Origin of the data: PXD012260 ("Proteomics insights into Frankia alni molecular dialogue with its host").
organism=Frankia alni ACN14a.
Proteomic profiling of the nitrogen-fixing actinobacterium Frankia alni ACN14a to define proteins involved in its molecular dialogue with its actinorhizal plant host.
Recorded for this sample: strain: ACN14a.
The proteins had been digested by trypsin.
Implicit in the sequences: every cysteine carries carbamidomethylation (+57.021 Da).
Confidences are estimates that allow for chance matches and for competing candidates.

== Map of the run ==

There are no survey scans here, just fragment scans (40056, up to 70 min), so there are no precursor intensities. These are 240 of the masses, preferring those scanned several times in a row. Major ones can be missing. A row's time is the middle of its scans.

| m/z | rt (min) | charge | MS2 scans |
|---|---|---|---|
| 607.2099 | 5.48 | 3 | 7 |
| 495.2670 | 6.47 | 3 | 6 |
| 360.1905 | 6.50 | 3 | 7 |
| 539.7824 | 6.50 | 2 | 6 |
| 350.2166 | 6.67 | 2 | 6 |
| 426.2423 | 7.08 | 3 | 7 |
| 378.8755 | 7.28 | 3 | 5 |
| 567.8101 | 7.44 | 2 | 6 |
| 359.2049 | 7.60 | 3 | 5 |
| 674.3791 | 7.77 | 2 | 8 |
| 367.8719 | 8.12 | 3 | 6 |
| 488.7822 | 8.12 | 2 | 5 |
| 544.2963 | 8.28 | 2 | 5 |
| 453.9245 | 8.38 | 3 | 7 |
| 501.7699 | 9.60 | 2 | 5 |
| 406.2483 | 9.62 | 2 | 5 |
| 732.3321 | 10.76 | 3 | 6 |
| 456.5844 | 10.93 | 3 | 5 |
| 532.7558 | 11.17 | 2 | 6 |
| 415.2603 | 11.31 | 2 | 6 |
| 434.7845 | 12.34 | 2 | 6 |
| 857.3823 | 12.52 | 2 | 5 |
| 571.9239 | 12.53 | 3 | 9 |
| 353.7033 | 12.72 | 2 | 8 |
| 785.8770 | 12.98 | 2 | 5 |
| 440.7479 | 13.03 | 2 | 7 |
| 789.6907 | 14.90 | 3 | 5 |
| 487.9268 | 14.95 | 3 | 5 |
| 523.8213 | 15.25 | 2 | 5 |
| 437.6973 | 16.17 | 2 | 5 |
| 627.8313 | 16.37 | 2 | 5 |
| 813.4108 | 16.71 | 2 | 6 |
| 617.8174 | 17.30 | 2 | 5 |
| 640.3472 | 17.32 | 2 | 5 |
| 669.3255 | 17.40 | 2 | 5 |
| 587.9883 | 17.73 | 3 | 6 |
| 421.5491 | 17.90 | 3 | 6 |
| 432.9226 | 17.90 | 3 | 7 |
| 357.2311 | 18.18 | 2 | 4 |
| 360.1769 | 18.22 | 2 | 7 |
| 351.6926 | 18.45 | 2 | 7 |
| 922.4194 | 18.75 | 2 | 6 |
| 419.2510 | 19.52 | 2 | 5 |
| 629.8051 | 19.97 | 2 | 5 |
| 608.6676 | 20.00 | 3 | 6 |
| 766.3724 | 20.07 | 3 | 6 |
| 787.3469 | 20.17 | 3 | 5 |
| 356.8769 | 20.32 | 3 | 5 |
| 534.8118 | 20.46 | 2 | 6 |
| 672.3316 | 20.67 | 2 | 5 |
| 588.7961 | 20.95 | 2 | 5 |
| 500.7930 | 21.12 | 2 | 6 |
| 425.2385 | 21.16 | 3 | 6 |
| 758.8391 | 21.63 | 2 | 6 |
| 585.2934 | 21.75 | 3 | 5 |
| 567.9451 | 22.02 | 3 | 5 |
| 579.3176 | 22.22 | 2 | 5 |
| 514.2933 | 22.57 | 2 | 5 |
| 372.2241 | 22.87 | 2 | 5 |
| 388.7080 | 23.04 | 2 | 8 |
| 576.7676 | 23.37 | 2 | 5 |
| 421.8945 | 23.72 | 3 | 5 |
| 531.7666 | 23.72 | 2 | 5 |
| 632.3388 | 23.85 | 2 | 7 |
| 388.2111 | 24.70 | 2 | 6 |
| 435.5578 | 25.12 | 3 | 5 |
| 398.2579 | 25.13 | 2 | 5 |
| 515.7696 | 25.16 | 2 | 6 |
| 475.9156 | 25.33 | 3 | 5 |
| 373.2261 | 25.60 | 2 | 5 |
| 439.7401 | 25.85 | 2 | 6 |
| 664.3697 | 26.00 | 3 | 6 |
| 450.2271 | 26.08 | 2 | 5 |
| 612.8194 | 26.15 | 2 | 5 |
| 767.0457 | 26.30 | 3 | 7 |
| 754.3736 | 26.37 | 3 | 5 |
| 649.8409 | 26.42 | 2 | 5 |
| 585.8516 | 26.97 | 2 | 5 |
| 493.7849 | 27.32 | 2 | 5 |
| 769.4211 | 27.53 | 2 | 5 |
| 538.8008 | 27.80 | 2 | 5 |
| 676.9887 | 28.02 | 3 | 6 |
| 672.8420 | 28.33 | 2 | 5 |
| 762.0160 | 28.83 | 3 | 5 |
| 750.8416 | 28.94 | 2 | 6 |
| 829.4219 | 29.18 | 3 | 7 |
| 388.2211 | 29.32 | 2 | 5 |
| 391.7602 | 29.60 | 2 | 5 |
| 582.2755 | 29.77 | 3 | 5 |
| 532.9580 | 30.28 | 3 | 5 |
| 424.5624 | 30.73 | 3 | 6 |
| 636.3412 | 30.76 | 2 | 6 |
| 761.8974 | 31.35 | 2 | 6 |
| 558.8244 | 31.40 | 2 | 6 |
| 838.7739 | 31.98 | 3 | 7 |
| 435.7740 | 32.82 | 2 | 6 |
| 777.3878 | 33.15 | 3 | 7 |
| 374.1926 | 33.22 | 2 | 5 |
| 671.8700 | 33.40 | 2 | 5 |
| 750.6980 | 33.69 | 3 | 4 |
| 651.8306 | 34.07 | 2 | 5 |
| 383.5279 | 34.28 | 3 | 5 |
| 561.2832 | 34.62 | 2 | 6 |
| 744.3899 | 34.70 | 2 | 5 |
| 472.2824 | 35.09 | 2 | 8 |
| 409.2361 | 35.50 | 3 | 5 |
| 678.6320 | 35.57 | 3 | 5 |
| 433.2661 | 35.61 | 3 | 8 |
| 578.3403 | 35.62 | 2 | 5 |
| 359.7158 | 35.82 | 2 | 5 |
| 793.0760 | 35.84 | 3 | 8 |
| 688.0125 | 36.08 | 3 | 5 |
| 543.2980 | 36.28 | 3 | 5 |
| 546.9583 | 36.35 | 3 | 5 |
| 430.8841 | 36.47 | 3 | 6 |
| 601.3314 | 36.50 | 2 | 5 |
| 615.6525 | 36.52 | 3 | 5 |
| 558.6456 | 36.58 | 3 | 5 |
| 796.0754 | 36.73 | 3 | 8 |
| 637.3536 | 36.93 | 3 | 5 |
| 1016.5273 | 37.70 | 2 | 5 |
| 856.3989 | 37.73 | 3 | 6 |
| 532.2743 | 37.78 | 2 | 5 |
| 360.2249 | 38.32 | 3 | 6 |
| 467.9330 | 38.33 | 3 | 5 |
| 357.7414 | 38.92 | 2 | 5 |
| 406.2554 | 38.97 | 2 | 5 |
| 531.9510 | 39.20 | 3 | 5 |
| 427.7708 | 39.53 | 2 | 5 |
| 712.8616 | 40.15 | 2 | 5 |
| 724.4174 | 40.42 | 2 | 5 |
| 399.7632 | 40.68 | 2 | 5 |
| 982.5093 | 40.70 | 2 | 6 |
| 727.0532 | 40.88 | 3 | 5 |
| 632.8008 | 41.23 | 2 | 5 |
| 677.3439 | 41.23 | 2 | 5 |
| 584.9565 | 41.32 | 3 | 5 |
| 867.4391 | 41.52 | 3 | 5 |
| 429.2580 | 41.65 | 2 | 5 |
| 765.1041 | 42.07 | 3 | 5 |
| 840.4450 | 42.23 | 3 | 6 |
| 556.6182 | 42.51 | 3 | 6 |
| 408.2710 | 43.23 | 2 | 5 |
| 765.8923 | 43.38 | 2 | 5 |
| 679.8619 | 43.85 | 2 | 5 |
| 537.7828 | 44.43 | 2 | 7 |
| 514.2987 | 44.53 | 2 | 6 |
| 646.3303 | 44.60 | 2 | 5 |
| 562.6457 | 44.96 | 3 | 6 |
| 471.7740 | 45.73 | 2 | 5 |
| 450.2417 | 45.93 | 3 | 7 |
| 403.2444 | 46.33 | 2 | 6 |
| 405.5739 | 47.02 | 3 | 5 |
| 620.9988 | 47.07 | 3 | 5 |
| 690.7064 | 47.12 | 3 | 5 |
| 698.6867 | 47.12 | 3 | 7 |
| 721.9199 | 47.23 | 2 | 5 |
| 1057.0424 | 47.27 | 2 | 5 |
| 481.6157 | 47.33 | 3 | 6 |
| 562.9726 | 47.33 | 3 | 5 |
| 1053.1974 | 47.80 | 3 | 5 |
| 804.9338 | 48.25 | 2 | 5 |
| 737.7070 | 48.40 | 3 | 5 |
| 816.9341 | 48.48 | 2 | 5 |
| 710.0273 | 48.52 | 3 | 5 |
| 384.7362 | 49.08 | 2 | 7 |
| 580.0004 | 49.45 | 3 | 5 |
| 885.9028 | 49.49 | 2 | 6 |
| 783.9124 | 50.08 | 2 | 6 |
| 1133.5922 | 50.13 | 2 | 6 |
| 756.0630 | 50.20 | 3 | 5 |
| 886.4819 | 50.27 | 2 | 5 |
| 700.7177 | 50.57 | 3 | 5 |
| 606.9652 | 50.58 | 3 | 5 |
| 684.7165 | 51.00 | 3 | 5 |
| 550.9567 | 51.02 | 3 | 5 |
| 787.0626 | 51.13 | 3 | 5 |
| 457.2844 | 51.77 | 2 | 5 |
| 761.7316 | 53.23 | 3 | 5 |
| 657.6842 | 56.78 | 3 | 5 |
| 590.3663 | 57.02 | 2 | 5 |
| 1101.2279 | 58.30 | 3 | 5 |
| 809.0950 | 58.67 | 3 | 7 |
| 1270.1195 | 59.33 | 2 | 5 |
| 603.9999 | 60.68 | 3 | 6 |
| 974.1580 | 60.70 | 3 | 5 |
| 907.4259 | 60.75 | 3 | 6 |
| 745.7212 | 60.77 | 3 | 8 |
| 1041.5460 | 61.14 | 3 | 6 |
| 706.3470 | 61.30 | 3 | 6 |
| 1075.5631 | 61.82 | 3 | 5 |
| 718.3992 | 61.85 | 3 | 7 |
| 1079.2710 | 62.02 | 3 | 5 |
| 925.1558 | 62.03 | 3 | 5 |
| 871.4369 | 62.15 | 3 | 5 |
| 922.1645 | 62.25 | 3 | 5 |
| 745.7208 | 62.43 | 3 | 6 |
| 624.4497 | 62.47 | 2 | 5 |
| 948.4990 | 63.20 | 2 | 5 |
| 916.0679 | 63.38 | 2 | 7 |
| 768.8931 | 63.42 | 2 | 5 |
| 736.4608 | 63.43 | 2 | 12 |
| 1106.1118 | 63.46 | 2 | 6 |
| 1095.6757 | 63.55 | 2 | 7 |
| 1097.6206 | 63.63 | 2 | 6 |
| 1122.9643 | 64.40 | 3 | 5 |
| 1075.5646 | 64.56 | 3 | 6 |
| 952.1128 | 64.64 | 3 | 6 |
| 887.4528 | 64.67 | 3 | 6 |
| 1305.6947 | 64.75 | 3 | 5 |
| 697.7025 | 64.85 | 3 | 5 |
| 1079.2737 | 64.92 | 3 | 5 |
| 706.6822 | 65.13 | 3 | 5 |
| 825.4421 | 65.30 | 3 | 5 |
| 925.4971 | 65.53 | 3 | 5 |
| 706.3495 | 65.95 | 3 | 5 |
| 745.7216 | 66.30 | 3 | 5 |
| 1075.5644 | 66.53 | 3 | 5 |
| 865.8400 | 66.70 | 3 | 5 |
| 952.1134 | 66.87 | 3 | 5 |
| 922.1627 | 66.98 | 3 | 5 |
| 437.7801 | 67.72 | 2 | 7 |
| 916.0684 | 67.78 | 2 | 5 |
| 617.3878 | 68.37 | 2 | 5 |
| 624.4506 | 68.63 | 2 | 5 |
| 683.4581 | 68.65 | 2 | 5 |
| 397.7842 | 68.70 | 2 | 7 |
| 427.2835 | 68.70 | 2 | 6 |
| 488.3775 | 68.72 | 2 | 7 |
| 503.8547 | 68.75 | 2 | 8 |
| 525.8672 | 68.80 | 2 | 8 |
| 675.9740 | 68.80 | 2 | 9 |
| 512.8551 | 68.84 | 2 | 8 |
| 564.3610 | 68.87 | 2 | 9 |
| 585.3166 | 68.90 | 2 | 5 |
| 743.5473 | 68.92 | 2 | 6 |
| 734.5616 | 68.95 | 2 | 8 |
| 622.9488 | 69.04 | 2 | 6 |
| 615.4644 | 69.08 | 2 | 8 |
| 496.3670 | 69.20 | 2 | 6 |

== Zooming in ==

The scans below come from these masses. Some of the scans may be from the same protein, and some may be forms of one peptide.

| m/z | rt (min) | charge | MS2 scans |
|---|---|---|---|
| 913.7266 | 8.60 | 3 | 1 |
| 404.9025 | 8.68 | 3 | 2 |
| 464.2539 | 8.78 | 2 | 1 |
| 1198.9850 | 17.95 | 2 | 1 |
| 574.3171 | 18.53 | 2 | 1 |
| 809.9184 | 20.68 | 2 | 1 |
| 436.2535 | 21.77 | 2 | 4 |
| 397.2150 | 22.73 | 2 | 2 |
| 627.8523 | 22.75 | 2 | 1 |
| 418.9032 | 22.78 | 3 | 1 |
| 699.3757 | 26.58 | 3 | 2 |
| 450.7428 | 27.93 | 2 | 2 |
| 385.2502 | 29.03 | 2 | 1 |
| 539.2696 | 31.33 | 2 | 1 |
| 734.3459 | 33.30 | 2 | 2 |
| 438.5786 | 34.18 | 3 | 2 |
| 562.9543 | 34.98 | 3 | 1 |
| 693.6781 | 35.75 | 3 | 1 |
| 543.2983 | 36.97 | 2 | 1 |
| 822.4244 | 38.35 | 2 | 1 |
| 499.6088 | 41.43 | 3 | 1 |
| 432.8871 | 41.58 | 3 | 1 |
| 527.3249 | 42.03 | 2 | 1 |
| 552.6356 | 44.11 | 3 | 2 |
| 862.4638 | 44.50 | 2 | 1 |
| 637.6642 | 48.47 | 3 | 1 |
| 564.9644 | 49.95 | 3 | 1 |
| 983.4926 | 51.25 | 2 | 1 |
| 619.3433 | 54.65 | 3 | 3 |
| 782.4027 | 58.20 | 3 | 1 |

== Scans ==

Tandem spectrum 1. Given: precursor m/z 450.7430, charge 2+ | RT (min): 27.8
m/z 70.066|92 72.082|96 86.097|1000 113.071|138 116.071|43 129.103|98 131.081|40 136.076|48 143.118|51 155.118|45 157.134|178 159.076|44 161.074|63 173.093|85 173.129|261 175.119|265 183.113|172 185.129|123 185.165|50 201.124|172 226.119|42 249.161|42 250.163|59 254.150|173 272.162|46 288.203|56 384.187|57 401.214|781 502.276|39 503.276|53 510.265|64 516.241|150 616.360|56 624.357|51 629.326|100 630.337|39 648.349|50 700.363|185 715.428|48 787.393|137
Peak identities: 175.119: y1 +R | 401.214: y3 +PE | 516.241: y4 +D | 629.326: y5 +L | 700.363: y6 +A | 787.393: y7 +S | 201.124: b2 +LS | 272.162: b3 +A | 384.187: y3-NH3 | 183.113: b2-H2O | 254.150: b3-H2O | 173.129: a2 | 131.081: int(SA-CO) | 157.134: int(AL-CO) | 159.076: int(SA) | 185.129: int(AL) | 70.066: imm(P) | 86.097: imm(L/I)
Sequence: LSALDPER (99%)

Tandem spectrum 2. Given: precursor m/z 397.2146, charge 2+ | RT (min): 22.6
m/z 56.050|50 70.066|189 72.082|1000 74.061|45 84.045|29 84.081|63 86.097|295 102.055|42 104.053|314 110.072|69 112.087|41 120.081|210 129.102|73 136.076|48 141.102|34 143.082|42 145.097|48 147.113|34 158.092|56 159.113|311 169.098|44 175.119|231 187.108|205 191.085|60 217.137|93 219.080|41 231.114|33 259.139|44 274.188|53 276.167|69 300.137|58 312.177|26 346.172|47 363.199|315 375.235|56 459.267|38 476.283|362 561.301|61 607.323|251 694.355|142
Peak identities: 175.119: y1 +R | 276.167: y2 +T | 363.199: y3 +S | 476.283: y4 +I | 607.323: y5 +M | 694.355: y6 +S | 187.108: b2 +VS | 158.092: y1-NH3 | 259.139: y2-NH3 | 346.172: y3-NH3 | 169.098: b2-H2O | 300.137: b3-H2O | 159.113: a2 | 191.085: int(SM-CO) | 219.080: int(SM) | 72.082: imm(V) | 74.061: imm(T) | 86.097: imm(L/I) | 104.053: imm(M) | 112.087: imm(R-NH3)
Sequence: VSMISTR (99%)

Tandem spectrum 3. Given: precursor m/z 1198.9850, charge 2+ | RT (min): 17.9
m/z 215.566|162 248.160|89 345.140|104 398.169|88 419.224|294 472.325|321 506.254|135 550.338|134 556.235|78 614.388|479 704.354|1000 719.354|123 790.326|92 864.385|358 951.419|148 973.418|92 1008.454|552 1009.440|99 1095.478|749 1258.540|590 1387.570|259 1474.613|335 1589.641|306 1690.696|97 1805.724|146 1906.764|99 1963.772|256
Peak identities: 248.160: y2 +TK | 419.224: y4 +GN | 506.254: y5 +S | 704.354: y7 +PT | 864.385: y8 +C | 951.419: y9 +S | 1008.454: y10 +G | 1095.478: y11 +S | 1258.540: y12 +Y | 1387.570: y13 +E | 1474.613: y14 +S | 1589.641: y15 +D | 1690.696: y16 +T | 1805.724: y17 +D | 1906.764: y18 +T | 1963.772: y19 +G | 345.140: b4-H2O | 790.326: b9-H2O
Sequence: TSSSAGTDTDSEYSGSCPTSGNTK (99%)

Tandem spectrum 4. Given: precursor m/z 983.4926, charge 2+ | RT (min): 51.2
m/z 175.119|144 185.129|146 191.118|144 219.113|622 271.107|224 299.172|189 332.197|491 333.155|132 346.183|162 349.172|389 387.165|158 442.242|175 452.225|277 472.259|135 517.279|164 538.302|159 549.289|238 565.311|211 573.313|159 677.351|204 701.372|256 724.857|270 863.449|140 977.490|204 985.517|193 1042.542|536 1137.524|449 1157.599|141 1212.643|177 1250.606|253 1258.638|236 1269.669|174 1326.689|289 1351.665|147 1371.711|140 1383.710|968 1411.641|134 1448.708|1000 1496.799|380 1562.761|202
Peak identities: 349.172: y3 +SDK | 549.289: y5 +SI | 677.351: y6 +Q | 863.449: y8 +SV | 977.490: y9 +N | 1137.524: y10 +C | 1250.606: y11 +L | 1351.665: y12 +T | 1448.708: y13 +P | 724.857: y13 2+ | 1562.761: y14 +N | 219.113: b2 +FA | 332.197: b3 +L | 517.279: b5 +AN | 191.118: a2 | 185.129: int(AL) | 299.172: int(LAN)
Sequence: FALANPTLCNSVQSISDK at M+1 (99%)

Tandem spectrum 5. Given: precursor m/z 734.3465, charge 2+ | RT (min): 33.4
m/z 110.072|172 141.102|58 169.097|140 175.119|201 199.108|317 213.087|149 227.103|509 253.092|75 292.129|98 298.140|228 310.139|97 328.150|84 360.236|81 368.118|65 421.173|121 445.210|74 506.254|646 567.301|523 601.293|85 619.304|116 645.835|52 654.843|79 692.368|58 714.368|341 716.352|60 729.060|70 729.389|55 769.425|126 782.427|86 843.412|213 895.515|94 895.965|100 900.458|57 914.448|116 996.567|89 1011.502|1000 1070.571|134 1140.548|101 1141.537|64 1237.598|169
Peak identities: 175.119: y1 +R | 567.301: y5 | 714.368: y6 +F | 843.412: y7 +E | 914.448: y8 +A | 1011.502: y9 +P | 506.254: y9 2+ | 1140.548: y10 +E | 1237.598: y11 +P | 619.304: y11 2+ | 328.150: b3 +[Acetyl]-STP | 213.087: b2-H2O | 310.139: b3-H2O | 141.102: int(PA-CO) | 169.097: int(PA) | 199.108: int(TP) | 227.103: int(PE) | 298.140: int(EPA) | 445.210: int(PAEF) | 110.072: imm(H)
Sequence: [Acetyl]-STPEPAEFPASHR (99%)

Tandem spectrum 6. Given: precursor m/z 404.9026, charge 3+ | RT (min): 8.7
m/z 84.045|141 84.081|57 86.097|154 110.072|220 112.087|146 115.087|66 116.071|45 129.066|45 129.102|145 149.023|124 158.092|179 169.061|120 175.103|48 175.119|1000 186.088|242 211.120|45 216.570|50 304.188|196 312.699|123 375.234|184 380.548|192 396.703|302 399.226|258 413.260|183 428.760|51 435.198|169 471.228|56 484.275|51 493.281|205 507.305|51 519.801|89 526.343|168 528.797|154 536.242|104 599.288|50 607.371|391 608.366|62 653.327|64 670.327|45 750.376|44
Peak identities: 175.119: y1 +R | 428.760: y7 2+ | 493.281: y8 2+ +E | 471.228: b4 | 599.288: b5 +Q | 670.327: b6 +A | 158.092: y1-NH3 | 413.260: y3-NH3 | 526.343: y4-NH3 | 484.275: y8-H2O 2+ | 211.120: b2-NH3 | 399.226: p-NH3 3+ | 84.045: imm(E-H2O) | 86.097: imm(L/I) | 112.087: imm(R-NH3)
Sequence: ARENQALVRR (99%)

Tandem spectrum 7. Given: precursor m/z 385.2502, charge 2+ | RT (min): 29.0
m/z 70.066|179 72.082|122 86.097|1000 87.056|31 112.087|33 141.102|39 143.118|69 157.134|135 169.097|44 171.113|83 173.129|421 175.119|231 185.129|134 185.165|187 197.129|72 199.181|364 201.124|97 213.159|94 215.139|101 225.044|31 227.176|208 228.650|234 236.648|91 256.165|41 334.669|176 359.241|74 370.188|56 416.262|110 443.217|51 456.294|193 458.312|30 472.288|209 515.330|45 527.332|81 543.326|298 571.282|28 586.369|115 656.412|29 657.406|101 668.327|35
Peak identities: 175.119: y1 +R | 472.288: y4 +PTV | 236.648: y4 2+ | 543.326: y5 +A | 656.412: y6 +L | 227.176: b2 +LL | 199.181: a2 | 141.102: int(AP-CO) | 157.134: int(LA-CO) | 169.097: int(AP) | 173.129: int(TV-CO) | 185.129: int(LA) | 201.124: int(TV) | 70.066: imm(P) | 72.082: imm(V) | 86.097: imm(L/I) | 112.087: imm(R-NH3)
Sequence: LLAPTVR (60%); alternatively LLAPLSR (30%)
More than one sequence is compatible with the scan.

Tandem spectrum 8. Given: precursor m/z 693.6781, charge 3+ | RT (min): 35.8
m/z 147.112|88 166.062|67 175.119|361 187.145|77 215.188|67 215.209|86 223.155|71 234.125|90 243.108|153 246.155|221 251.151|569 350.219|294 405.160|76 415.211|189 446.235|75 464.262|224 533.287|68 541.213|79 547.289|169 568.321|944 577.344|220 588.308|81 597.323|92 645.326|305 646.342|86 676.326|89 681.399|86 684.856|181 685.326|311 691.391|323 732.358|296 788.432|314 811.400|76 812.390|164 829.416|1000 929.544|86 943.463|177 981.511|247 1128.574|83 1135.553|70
Peak identities: no assignments
Sequence: not identified

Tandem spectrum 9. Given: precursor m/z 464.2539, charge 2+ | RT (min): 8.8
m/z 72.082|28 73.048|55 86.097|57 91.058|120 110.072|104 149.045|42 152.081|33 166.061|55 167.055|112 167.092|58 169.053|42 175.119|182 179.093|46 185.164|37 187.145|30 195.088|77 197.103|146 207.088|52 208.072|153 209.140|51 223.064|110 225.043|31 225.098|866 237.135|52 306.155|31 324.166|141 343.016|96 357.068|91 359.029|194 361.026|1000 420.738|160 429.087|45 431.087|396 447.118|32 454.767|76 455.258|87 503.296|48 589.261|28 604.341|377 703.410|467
Peak identities: 175.119: y1 +R | 503.296: y4 +NTI | 604.341: y5 +T | 703.410: y6 +V | 420.738: y7 2+ +H | 225.098: b2 +SH | 324.166: b3 +V | 207.088: b2-H2O | 306.155: b3-H2O | 197.103: a2 | 209.140: int(HV-CO) | 237.135: int(HV) | 72.082: imm(V) | 86.097: imm(L/I) | 110.072: imm(H)
Sequence: SHVTNTIR (99%)

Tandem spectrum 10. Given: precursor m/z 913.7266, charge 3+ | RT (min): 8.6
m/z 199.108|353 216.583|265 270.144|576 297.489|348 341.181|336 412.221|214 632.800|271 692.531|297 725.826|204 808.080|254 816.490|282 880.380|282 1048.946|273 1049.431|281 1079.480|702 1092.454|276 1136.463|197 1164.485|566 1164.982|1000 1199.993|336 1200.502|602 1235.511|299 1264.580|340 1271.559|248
Peak identities: 1079.480: y15 | 1264.580: y17 +GK | 632.800: y17 2+ | 725.826: y19 2+ +AD | 1048.946: y27 2+ | 1092.454: y28 2+ +S | 1164.485: y30 2+ +GS | 1199.993: y31 2+ +A | 1235.511: y32 2+ +A | 199.108: b2 +TP | 270.144: b3 +A | 341.181: b4 +A | 412.221: b5 +A | 1164.982: y30 2+ iso1 | 1200.502: y31 2+ iso1
Sequence: TPAAAGSSGGSGSADDADGKGAGSGGSGSGGSGGK (90%)

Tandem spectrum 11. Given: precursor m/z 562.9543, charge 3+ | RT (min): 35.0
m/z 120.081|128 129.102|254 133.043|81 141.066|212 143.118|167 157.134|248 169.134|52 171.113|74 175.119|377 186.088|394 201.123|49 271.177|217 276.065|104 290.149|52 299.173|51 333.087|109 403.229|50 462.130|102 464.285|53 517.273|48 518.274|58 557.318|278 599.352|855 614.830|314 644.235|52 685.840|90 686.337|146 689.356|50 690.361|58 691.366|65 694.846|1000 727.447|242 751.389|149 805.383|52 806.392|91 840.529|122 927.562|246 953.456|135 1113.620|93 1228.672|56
Peak identities: 175.119: y1 +R | 290.149: y2 +D | 403.229: y3 +I | 599.352: y5 +PV | 727.447: y6 +K | 840.529: y7 +L | 927.562: y8 +S | 464.285: y8 2+ | 1113.620: y10 +GE | 557.318: y10 2+ | 614.830: y11 2+ +D | 694.846: y12 2+ +C | 751.389: y13 2+ +I | 186.088: b3 +GGA | 299.173: b4 +I | 685.840: y12-H2O 2+ | 686.337: y12-NH3 2+ | 271.177: a4 | 201.123: int(SL) | 276.065: int(CD) | 333.087: int(CDG) | 462.130: int(CDGE) | 133.043: imm(C(cam))
Sequence: GGAICDGESLKPVIDR (99%)

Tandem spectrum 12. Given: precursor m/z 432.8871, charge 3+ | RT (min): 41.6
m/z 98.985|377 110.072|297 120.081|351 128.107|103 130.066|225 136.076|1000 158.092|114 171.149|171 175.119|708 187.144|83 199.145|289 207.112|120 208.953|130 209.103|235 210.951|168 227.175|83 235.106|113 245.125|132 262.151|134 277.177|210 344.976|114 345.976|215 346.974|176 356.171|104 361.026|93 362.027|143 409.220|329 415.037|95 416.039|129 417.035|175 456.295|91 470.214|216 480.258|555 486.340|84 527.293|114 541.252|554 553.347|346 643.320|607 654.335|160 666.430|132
Peak identities: 175.119: y1 +R | 262.151: y2 +S | 409.220: y3 +F | 480.258: y4 +A | 643.320: y5 +Y | 209.103: b2 +AH | 356.171: b3 +F | 470.214: b4 +N | 541.252: b5 +A | 654.335: b6 +L | 158.092: y1-NH3 | 245.125: y2-NH3 | 207.112: int(YA-CO) | 235.106: int(YA) | 110.072: imm(H) | 120.081: imm(F) | 136.076: imm(Y)
Sequence: AHFNALYAFSR (99%)

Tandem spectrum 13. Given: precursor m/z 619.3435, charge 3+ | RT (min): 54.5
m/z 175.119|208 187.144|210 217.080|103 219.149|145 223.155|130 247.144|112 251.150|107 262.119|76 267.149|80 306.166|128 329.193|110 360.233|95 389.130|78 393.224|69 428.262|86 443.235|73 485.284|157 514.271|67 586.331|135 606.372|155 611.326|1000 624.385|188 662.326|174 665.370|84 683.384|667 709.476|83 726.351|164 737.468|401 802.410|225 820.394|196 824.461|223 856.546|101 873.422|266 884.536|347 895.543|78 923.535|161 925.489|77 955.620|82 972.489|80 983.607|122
Peak identities: 175.119: y1 +R | 329.193: y3 +PG | 443.235: y4 +N | 514.271: y5 +A | 611.326: y6 +P | 306.166: y6 2+ | 726.351: y7 +D | 873.422: y8 +F | 972.489: y9 +V | 624.385: b6 | 737.468: b7 +L | 884.536: b8 +F | 983.607: b9 +V | 606.372: b6-H2O | 360.233: b7-H2O 2+ | 709.476: a7 | 856.546: a8 | 219.149: int(FV-CO) | 247.144: int(FV)
Sequence: RVPVATLFVFDPANPGR (99%)

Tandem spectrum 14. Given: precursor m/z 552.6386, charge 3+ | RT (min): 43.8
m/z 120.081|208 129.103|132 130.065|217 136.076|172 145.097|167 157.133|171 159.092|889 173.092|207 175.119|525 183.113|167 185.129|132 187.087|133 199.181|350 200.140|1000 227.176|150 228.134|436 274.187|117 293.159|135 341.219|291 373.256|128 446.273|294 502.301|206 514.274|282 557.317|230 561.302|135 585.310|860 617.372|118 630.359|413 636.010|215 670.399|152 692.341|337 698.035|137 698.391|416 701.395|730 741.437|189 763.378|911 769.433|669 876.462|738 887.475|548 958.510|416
Peak identities: 175.119: y1 +R | 274.187: y2 +V | 373.256: y3 +V | 502.301: y4 +E | 630.359: y5 +Q | 701.395: y6 +A | 887.475: y7 +W | 958.510: y8 +A | 514.274: b5 | 585.310: b6 +A | 293.159: b6 2+ | 698.391: b7 +L | 769.433: b8 +A | 557.317: a6 | 670.399: a7 | 741.437: a8 | 145.097: int(AT-CO) | 157.133: int(AL-CO) | 173.092: int(AT) | 185.129: int(AL) | 159.092: imm(W)
Sequence: RATGQALAWAQEVVR (99%)
Looks chimeric with: NLLAMDATVR, charge 2, m/z 552.30; its peaks: 228.134: b2 | 341.219: b3 | 446.273: y4 | 561.302: y5 | 692.341: y6 | 763.378: y7 | 876.462: y8

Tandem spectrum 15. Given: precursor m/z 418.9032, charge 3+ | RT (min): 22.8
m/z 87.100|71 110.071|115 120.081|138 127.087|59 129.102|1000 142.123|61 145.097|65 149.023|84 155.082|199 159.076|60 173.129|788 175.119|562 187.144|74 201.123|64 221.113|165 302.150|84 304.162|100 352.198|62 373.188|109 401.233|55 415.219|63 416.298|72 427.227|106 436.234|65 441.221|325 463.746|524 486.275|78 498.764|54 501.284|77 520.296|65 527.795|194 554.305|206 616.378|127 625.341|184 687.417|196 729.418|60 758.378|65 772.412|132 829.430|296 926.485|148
Peak identities: 175.119: y1 +R | 304.162: y2 +E | 441.221: y3 +H | 221.113: y3 2+ | 554.305: y4 +L | 625.341: y5 +A | 772.412: y6 +F | 829.430: y7 +G | 415.219: y7 2+ | 926.485: y8 +P | 463.746: y8 2+ | 527.795: y9 2+ +K | 352.198: y9 3+ | 201.123: b2 +SI | 173.129: a2 | 127.087: int(PG-CO) | 155.082: int(PG) | 302.150: int(PGF) | 373.188: int(PGFA) | 486.275: int(PGFAL) | 110.071: imm(H) | 120.081: imm(F)
Sequence: SIKPGFALHER (99%)

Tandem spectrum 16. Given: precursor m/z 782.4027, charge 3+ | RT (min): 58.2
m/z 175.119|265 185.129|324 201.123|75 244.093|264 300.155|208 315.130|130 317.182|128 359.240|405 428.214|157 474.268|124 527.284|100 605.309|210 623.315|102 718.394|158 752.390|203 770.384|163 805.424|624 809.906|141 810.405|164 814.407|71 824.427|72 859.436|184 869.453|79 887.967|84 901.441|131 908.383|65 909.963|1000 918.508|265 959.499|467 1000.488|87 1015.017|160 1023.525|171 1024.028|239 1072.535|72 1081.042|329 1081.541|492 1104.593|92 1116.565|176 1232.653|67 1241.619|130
Peak identities: 175.119: y1 +R | 359.240: y3 +AL | 474.268: y4 +D | 605.309: y5 +M | 718.394: y6 +L | 805.424: y7 +S | 918.508: y8 +L | 1104.593: y9 +W | 1232.653: y10 +Q | 752.390: y12 2+ +RD | 809.906: y13 2+ +D | 859.436: y14 2+ +V | 909.963: y15 2+ +T | 959.499: y16 2+ +V | 1023.525: y17 2+ +Q | 1081.042: y18 2+ +D | 1116.565: y19 2+ +A | 185.129: b2 +LA | 300.155: b3 +D | 428.214: b4 +Q | 527.284: b5 +V | 1241.619: b11 | 814.407: b14 2+ +WLS | 1015.017: y17-NH3 2+ | 1072.535: y18-NH3 2+ | 201.123: int(VT) | 244.093: int(DQ) | 315.130: int(ADQ) | 810.405: y13 2+ iso1 | 1024.028: y17 2+ iso1 | 1081.541: y18 2+ iso1
Sequence: LADQVTVDRDQWLSLMDALR (99%)

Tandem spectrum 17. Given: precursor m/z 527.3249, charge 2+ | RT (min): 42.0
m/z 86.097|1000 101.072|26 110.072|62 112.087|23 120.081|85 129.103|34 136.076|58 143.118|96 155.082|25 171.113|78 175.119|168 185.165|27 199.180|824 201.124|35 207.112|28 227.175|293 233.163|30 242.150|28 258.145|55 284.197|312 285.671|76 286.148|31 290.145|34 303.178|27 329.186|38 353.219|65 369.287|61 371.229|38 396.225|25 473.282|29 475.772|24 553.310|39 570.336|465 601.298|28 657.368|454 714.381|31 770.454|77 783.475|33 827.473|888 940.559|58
Peak identities: 175.119: y1 +R | 303.178: y2 +Q | 473.282: y4 +AV | 570.336: y5 +P | 285.671: y5 2+ | 657.368: y6 +S | 329.186: y6 2+ | 770.454: y7 +L | 827.473: y8 +G | 940.559: y9 +L | 227.175: b2 +LL | 284.197: b3 +G | 286.148: y2-NH3 | 553.310: y5-NH3 | 199.180: a2 | 143.118: int(LG-CO) | 171.113: int(LG) | 201.124: int(LS) | 258.145: int(GLS) | 371.229: int(LGLS) | 396.225: int(PAVQ) | 86.097: imm(L/I) | 101.072: imm(Q) | 112.087: imm(R-NH3)
Sequence: LLGLSPAVQR (99%)

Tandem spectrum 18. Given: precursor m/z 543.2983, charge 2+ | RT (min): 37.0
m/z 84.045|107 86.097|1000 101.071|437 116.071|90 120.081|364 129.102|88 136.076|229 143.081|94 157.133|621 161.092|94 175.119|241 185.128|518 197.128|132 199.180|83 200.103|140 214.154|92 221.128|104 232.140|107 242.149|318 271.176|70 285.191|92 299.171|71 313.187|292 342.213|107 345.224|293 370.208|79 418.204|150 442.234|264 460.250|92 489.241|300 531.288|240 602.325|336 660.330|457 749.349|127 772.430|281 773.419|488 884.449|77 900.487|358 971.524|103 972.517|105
Peak identities: 175.119: y1 +R | 232.140: y2 +G | 345.224: y3 +L | 460.250: y4 +D | 531.288: y5 +A | 660.330: y6 +E | 773.419: y7 +I | 972.517: y9 +AQ | 185.128: b2 +LA | 313.187: b3 +Q | 884.449: y8-NH3 | 157.133: a2 | 285.191: a3 | 200.103: int(AQ) | 84.045: imm(E-H2O) | 86.097: imm(L/I) | 101.071: imm(Q)
Sequence: LAQIEADLGR (90%)
Looks chimeric with: LAGAGLLAGGER, charge 2, m/z 542.81; its peaks: 242.149: b3 | 370.208: b5 | 418.204: y4 | 489.241: y5 | 602.325: y6 | 772.430: y8 | 900.487: y10 | 971.524: y11

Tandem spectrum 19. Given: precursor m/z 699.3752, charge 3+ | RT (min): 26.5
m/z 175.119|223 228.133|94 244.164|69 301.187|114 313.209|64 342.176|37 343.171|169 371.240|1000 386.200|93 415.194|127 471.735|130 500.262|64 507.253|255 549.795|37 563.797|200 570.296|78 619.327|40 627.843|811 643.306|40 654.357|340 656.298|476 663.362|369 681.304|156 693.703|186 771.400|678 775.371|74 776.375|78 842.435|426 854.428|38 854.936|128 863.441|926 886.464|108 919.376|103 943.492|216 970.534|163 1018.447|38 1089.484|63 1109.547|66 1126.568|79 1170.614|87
Peak identities: no assignments
Sequence: unknown

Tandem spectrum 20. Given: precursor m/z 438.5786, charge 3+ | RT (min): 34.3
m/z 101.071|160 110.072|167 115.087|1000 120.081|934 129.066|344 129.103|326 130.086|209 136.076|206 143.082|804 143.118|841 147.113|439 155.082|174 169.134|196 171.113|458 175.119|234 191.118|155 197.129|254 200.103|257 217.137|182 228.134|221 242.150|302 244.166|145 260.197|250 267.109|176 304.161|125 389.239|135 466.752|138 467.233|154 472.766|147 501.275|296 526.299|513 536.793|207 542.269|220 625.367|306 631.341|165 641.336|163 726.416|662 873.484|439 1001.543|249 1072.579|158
Peak identities: 147.113: y1 +K | 260.197: y2 +L | 389.239: y3 +E | 526.299: y4 +H | 625.367: y5 +V | 726.416: y6 +T | 873.484: y7 +F | 472.766: y8 2+ +A | 1001.543: y9 +G | 501.275: y9 2+ | 1072.579: y10 +A | 536.793: y10 2+ | 143.082: b2 +AA | 242.150: b3 +V | 129.103: y1-H2O | 130.086: y1-NH3 | 115.087: a2 | 101.071: int(AG-CO) | 129.066: int(AG) | 143.118: int(AV-CO) | 171.113: int(AV) | 200.103: int(AGA) | 228.134: int(VAG) | 267.109: int(HE) | 110.072: imm(H) | 120.081: imm(F)
Sequence: AAVAGAFTVHELK (99%)

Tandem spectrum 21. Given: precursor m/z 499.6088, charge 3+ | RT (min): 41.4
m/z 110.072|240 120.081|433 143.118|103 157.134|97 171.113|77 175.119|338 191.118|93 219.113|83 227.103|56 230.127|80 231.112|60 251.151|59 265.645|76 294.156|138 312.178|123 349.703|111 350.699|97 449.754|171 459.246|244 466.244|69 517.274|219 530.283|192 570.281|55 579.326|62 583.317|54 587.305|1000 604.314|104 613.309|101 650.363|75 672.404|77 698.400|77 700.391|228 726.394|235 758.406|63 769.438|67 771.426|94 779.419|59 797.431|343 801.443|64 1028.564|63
Peak identities: 175.119: y1 +R | 312.178: y2 +H | 459.246: y3 +F | 230.127: y3 2+ | 530.283: y4 +A | 265.645: y4 2+ | 587.305: y5 +G | 294.156: y5 2+ | 700.391: y6 +L | 350.699: y6 2+ | 771.426: y7 +A | 1028.564: y10 +SGL | 583.317: y11 2+ +H | 219.113: b2 +FA | 613.309: b6 | 726.394: b7 +L | 797.431: b8 +A | 570.281: y5-NH3 | 779.419: b8-H2O | 191.118: a2 | 698.400: a7 | 769.438: a8 | 143.118: int(GL-CO) | 171.113: int(GL) | 251.151: int(LH) | 110.072: imm(H) | 120.081: imm(F)
Sequence: FALHSGLALGAFHR (99%)

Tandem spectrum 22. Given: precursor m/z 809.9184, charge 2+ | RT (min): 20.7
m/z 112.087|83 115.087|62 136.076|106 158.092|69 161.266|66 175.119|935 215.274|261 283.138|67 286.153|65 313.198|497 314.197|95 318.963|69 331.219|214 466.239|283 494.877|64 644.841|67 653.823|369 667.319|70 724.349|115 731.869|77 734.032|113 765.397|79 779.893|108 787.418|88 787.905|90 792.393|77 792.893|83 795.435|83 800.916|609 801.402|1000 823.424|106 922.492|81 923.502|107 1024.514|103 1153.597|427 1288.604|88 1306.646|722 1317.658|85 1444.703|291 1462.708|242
Peak identities: 175.119: y1 +R | 466.239: y3 +YQ | 1024.514: y8 | 1306.646: y11 +PGQ | 653.823: y11 2+ | 731.869: y12 2+ +R | 313.198: b3 +VGR | 795.435: b8 | 923.502: b9 +Q | 1153.597: b11 +TE | 1444.703: b13 +YQ | 158.092: y1-NH3 | 286.153: y2-NH3 | 1288.604: y11-H2O | 800.916: p-H2O 2+ | 801.402: p-NH3 2+ | 283.138: int(PGQ) | 112.087: imm(R-NH3) | 136.076: imm(Y)
Sequence: VGRPGQSLQTEYQR (99%)

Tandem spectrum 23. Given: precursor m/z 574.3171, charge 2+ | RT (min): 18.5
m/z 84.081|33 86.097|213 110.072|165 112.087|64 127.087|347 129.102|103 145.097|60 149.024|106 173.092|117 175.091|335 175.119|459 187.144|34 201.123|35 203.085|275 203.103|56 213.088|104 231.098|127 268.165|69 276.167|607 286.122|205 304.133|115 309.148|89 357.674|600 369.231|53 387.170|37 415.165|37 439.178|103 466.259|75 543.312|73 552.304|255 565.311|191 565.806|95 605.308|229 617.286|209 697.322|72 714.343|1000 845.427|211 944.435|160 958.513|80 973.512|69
Peak identities: 175.119: y1 +R | 276.167: y2 +T | 605.308: y5 +PTM | 173.092: b2 +AT | 973.512: b9 | 845.427: y7-NH3 | 958.513: y8-NH3 | 268.165: b3-H2O | 145.097: a2 | 565.311: p-H2O 2+ | 565.806: p-NH3 2+ | 86.097: imm(L/I) | 112.087: imm(R-NH3)
Sequence: ATITRPTMTR (90%)
Looks chimeric with: AMTEPPEDTR, charge 2, m/z 573.76; its peaks: 203.085: b2 | 304.133: b3 | 617.286: y5 | 714.343: y6 | 944.435: y8

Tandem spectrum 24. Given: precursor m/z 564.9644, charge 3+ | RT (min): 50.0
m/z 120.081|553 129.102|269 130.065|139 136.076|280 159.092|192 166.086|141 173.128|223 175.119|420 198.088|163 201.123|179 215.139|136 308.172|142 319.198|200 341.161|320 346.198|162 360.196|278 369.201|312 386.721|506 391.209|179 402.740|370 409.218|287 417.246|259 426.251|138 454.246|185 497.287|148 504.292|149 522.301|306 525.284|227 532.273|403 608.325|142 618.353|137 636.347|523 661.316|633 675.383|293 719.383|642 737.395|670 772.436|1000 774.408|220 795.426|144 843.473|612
Peak identities: 175.119: y1 +R | 417.246: y3 +LE | 532.273: y4 +D | 661.316: y5 +E | 120.081: imm(F)
Sequence: GKITVEFGSLEDLER (90%)
Looks chimeric with: HGITINTIAPGWIATK, charge 3, m/z 564.99; its peaks: 308.172: b3 | 319.198: y3 | 409.218: b4 | 522.301: b5 | 636.347: b6 | 675.383: y6 | 737.395: b7 | 772.436: y7 | 843.473: y8

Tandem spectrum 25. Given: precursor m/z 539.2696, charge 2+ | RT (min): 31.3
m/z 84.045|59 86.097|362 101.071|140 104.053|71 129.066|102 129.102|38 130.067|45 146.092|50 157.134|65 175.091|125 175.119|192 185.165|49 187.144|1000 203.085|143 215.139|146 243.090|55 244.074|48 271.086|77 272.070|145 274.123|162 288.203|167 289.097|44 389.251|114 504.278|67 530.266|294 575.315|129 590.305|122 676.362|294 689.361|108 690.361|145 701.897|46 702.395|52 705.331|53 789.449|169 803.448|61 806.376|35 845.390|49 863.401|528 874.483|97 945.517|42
Peak identities: 175.119: y1 +R | 389.251: y3 +LT | 504.278: y4 +D | 575.315: y5 +A | 676.362: y6 +T | 789.449: y7 +I | 289.097: b2 +QC | 271.086: b2-H2O | 272.070: b2-NH3 | 101.071: a1 | 530.266: p-H2O 2+ | 84.045: imm(Q-NH3) | 86.097: imm(L/I)
Sequence: QCITADLTR (98%)

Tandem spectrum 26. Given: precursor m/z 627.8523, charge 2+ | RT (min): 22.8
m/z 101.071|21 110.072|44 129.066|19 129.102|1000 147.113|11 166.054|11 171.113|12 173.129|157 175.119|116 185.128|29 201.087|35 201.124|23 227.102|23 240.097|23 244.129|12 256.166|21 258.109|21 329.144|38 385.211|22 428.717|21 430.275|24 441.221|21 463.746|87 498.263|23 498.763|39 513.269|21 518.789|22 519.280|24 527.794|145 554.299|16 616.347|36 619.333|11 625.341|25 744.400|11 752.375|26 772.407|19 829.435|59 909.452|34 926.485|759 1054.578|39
The same neutral mass as scan 15, in a different charge state and at about the same time. The peaks in common include that scan's y3, y4, y5, y6, y7, y8, y8 2+ and y9 2+.
Peak identities: 175.119: y1 +R | 441.221: y3 +HE | 554.299: y4 +L | 625.341: y5 +A | 772.407: y6 +F | 829.435: y7 +G | 926.485: y8 +P | 463.746: y8 2+ | 1054.578: y9 +K | 527.794: y9 2+ | 201.124: b2 +SI | 909.452: y8-NH3 | 518.789: y9-H2O 2+ | 519.280: y9-NH3 2+ | 173.129: a2 | 619.333: p-NH3 2+ | 185.128: int(AL) | 110.072: imm(H)
Sequence: SIKPGFALHER (99%)

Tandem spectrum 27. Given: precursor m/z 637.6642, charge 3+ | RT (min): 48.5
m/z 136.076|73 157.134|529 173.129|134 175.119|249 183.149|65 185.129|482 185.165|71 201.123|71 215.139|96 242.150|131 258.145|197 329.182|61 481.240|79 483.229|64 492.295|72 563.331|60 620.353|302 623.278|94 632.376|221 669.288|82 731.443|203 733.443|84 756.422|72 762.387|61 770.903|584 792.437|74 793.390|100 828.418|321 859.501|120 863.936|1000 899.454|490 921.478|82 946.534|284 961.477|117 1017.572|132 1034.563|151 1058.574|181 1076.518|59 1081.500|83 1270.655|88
Peak identities: 175.119: y1 +R | 492.295: y4 +FGL | 563.331: y5 +A | 620.353: y6 +G | 733.443: y7 +L | 1058.574: y12 | 1270.655: y14 +PD | 770.903: y17 2+ +GGR | 828.418: y18 2+ +D | 863.936: y19 2+ +A | 899.454: y20 2+ +A | 185.129: b2 +LA | 1081.500: b13 | 762.387: y17-NH3 2+ | 157.134: a2 | 242.150: int(LGA)
Sequence: LAADGGRPDGGGGPLGAFGLR (99%)

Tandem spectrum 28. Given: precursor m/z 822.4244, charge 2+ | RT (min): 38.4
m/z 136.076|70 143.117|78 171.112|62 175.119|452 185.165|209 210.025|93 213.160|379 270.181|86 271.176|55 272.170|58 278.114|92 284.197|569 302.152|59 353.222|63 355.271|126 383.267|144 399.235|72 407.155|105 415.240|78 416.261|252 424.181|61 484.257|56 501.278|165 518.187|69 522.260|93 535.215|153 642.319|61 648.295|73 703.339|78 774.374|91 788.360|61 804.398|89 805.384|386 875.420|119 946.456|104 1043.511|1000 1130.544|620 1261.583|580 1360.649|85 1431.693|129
Peak identities: 175.119: y1 +R | 272.170: y2 +P | 501.278: y5 +AAS | 703.339: y7 +SD | 774.374: y8 +A | 875.420: y9 +T | 946.456: y10 +A | 1043.511: y11 +P | 522.260: y11 2+ | 1130.544: y12 +S | 1261.583: y13 +M | 1360.649: y14 +V | 1431.693: y15 +A | 213.160: b2 +IV | 284.197: b3 +A | 383.267: b4 +V | 185.165: a2 | 355.271: a4 | 143.117: int(VA-CO) | 171.112: int(VA) | 270.181: int(VAV) | 302.152: int(AVM)
Sequence: IVAVMSPATASDAASPR (99%)

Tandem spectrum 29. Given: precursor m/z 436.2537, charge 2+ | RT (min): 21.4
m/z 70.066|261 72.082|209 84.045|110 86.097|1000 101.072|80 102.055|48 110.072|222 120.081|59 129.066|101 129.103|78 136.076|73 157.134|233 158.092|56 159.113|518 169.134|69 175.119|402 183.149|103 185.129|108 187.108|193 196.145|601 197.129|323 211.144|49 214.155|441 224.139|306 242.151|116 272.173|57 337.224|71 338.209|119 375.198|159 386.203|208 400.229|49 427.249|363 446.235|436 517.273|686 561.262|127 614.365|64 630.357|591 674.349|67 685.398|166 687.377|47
Peak identities: 175.119: y1 +R | 375.198: y3 +AE | 446.235: y4 +A | 517.273: y5 +A | 630.357: y6 +I | 242.151: b2 +QI | 158.092: y1-NH3 | 224.139: b2-H2O | 337.224: b3-H2O | 338.209: b3-NH3 | 101.072: a1 | 214.155: a2 | 427.249: p-H2O 2+ | 157.134: int(IA-CO) | 185.129: int(IA) | 84.045: imm(E-H2O) | 86.097: imm(L/I) | 102.055: imm(E)
Sequence: QIIAAAER (99%)

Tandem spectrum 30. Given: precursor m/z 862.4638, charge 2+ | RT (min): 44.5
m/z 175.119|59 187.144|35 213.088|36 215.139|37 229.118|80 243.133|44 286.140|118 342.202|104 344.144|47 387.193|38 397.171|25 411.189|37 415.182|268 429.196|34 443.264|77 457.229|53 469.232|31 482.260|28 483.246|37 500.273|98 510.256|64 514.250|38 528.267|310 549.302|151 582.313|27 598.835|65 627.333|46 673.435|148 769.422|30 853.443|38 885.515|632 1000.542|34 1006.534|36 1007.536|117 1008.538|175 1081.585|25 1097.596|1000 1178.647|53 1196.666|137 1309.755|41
Peak identities: 175.119: y1 +R | 673.435: y6 | 885.515: y8 +PD | 443.264: y8 2+ | 1000.542: y9 +D | 1097.596: y10 +P | 549.302: y10 2+ | 1196.666: y11 +V | 598.835: y11 2+ | 1309.755: y12 +L | 286.140: b3 +ADV | 415.182: b4 +E | 528.267: b5 +L | 627.333: b6 +V | 1178.647: y11-H2O | 397.171: b4-H2O | 510.256: b5-H2O | 500.273: a5 | 213.088: int(PD) | 215.139: int(EL-CO) | 229.118: int(VE) | 243.133: int(EL) | 342.202: int(VEL) | 344.144: int(DVE) | 457.229: int(DVEL)
Sequence: ADVELVPDPDKSVLAR (99%)

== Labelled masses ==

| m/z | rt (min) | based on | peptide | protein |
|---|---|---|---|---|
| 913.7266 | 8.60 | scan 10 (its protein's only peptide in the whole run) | TPAAAGSSGGSGSADDADGKGAGSGGSGSGGSGGK | Cytochrome bc1 complex Rieske iron-sulfur subunit (Q0RQB7) (rests on one peptide) |
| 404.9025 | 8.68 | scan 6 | ARENQALVRR | NERD domain-containing protein (Q0RBC6) |
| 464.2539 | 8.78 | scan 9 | SHVTNTIR | parB |
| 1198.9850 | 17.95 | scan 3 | TSSSAGTDTDSEYSGSCPTSGNTK | Uncharacterized protein (Q0RBT7) |
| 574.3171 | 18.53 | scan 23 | ATITRPTMTR | NERD domain-containing protein (Q0RBC6) |
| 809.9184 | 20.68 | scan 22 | VGRPGQSLQTEYQR | NERD domain-containing protein (Q0RBC6) |
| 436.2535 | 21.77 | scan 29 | QIIAAAER | NERD domain-containing protein (Q0RBC6) |
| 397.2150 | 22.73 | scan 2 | VSMISTR | Oxidoreductase (Q0RLE3) |
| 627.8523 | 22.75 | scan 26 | SIKPGFALHER | Xylanase putative signal peptide (Q0RM00) |
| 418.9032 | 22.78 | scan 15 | SIKPGFALHER | Xylanase putative signal peptide (Q0RM00) |
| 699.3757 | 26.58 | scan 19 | unassigned | - |
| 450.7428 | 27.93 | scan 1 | LSALDPER | Oxidoreductase (Q0RLE3) |
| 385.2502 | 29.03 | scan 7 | LLAPTVR (uncertain) | Phytoene synthase (Q0RQT7), if the peptide is right |
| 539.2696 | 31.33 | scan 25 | QCITADLTR | Xylanase putative signal peptide (Q0RM00) |
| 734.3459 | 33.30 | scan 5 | [Acetyl]-STPEPAEFPASHR | Oxidoreductase (Q0RLE3) |
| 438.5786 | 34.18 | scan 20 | AAVAGAFTVHELK | Uncharacterized protein (Q0RBT7) |
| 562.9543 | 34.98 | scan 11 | GGAICDGESLKPVIDR | NERD domain-containing protein (Q0RBC6) |
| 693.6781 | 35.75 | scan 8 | unassigned | - |
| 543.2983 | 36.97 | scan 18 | LAQIEADLGR | NERD domain-containing protein (Q0RBC6) |
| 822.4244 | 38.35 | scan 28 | IVAVMSPATASDAASPR | parB |
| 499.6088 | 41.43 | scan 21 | FALHSGLALGAFHR | Uncharacterized protein (Q0RBT7) |
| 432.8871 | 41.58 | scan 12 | AHFNALYAFSR | Phytoene synthase (Q0RQT7) |
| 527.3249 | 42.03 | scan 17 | LLGLSPAVQR | parB |
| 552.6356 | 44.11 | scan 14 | RATGQALAWAQEVVR | Xylanase putative signal peptide (Q0RM00) |
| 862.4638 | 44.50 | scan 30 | ADVELVPDPDKSVLAR | Oxidoreductase (Q0RLE3) |
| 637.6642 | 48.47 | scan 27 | LAADGGRPDGGGGPLGAFGLR | parB |
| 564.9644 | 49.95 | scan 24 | GKITVEFGSLEDLER | parB |
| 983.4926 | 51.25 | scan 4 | FALANPTLCNSVQSISDK at M+1 | Uncharacterized protein (Q0RBT7) |
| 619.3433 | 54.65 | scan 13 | RVPVATLFVFDPANPGR | Oxidoreductase (Q0RLE3) |
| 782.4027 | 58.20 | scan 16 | LADQVTVDRDQWLSLMDALR | NERD domain-containing protein (Q0RBC6) |

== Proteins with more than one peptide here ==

- Scans 1, 2, 5, 13 and 30: 5 peptides of Oxidoreductase (FRAAL3017, Q0RLE3). These scans cover residues 2-14, 50-56, 64-80, 86-101 and 113-120 of its 134 residues.
- Scans 3, 4, 20 and 21: 4 peptides of Uncharacterized protein (FRAAL6473, Q0RBT7). These scans cover residues 25-48, 55-68, 93-105 and 110-127 of its 177 residues.
- Scans 6, 11, 16, 18, 22, 23 and 29: 7 peptides of NERD domain-containing protein (FRAAL6637, Q0RBC6). These scans cover residues 2-35, 163-178, 248-255, 265-284 and 300-309 of its 414 residues.
- Scans 9, 17, 24, 27 and 28: 5 peptides of Chromosome partitioning protein parB (parB, Q0RAP2). These scans cover residues 31-51, 194-211 and 302-333 of its 333 residues.
- Scans 14, 15, 25 and 26: 3 peptides of Xylanase putative signal peptide (FRAAL2809, Q0RM00). These scans cover residues 96-110, 120-130 and 168-176 of its 193 residues.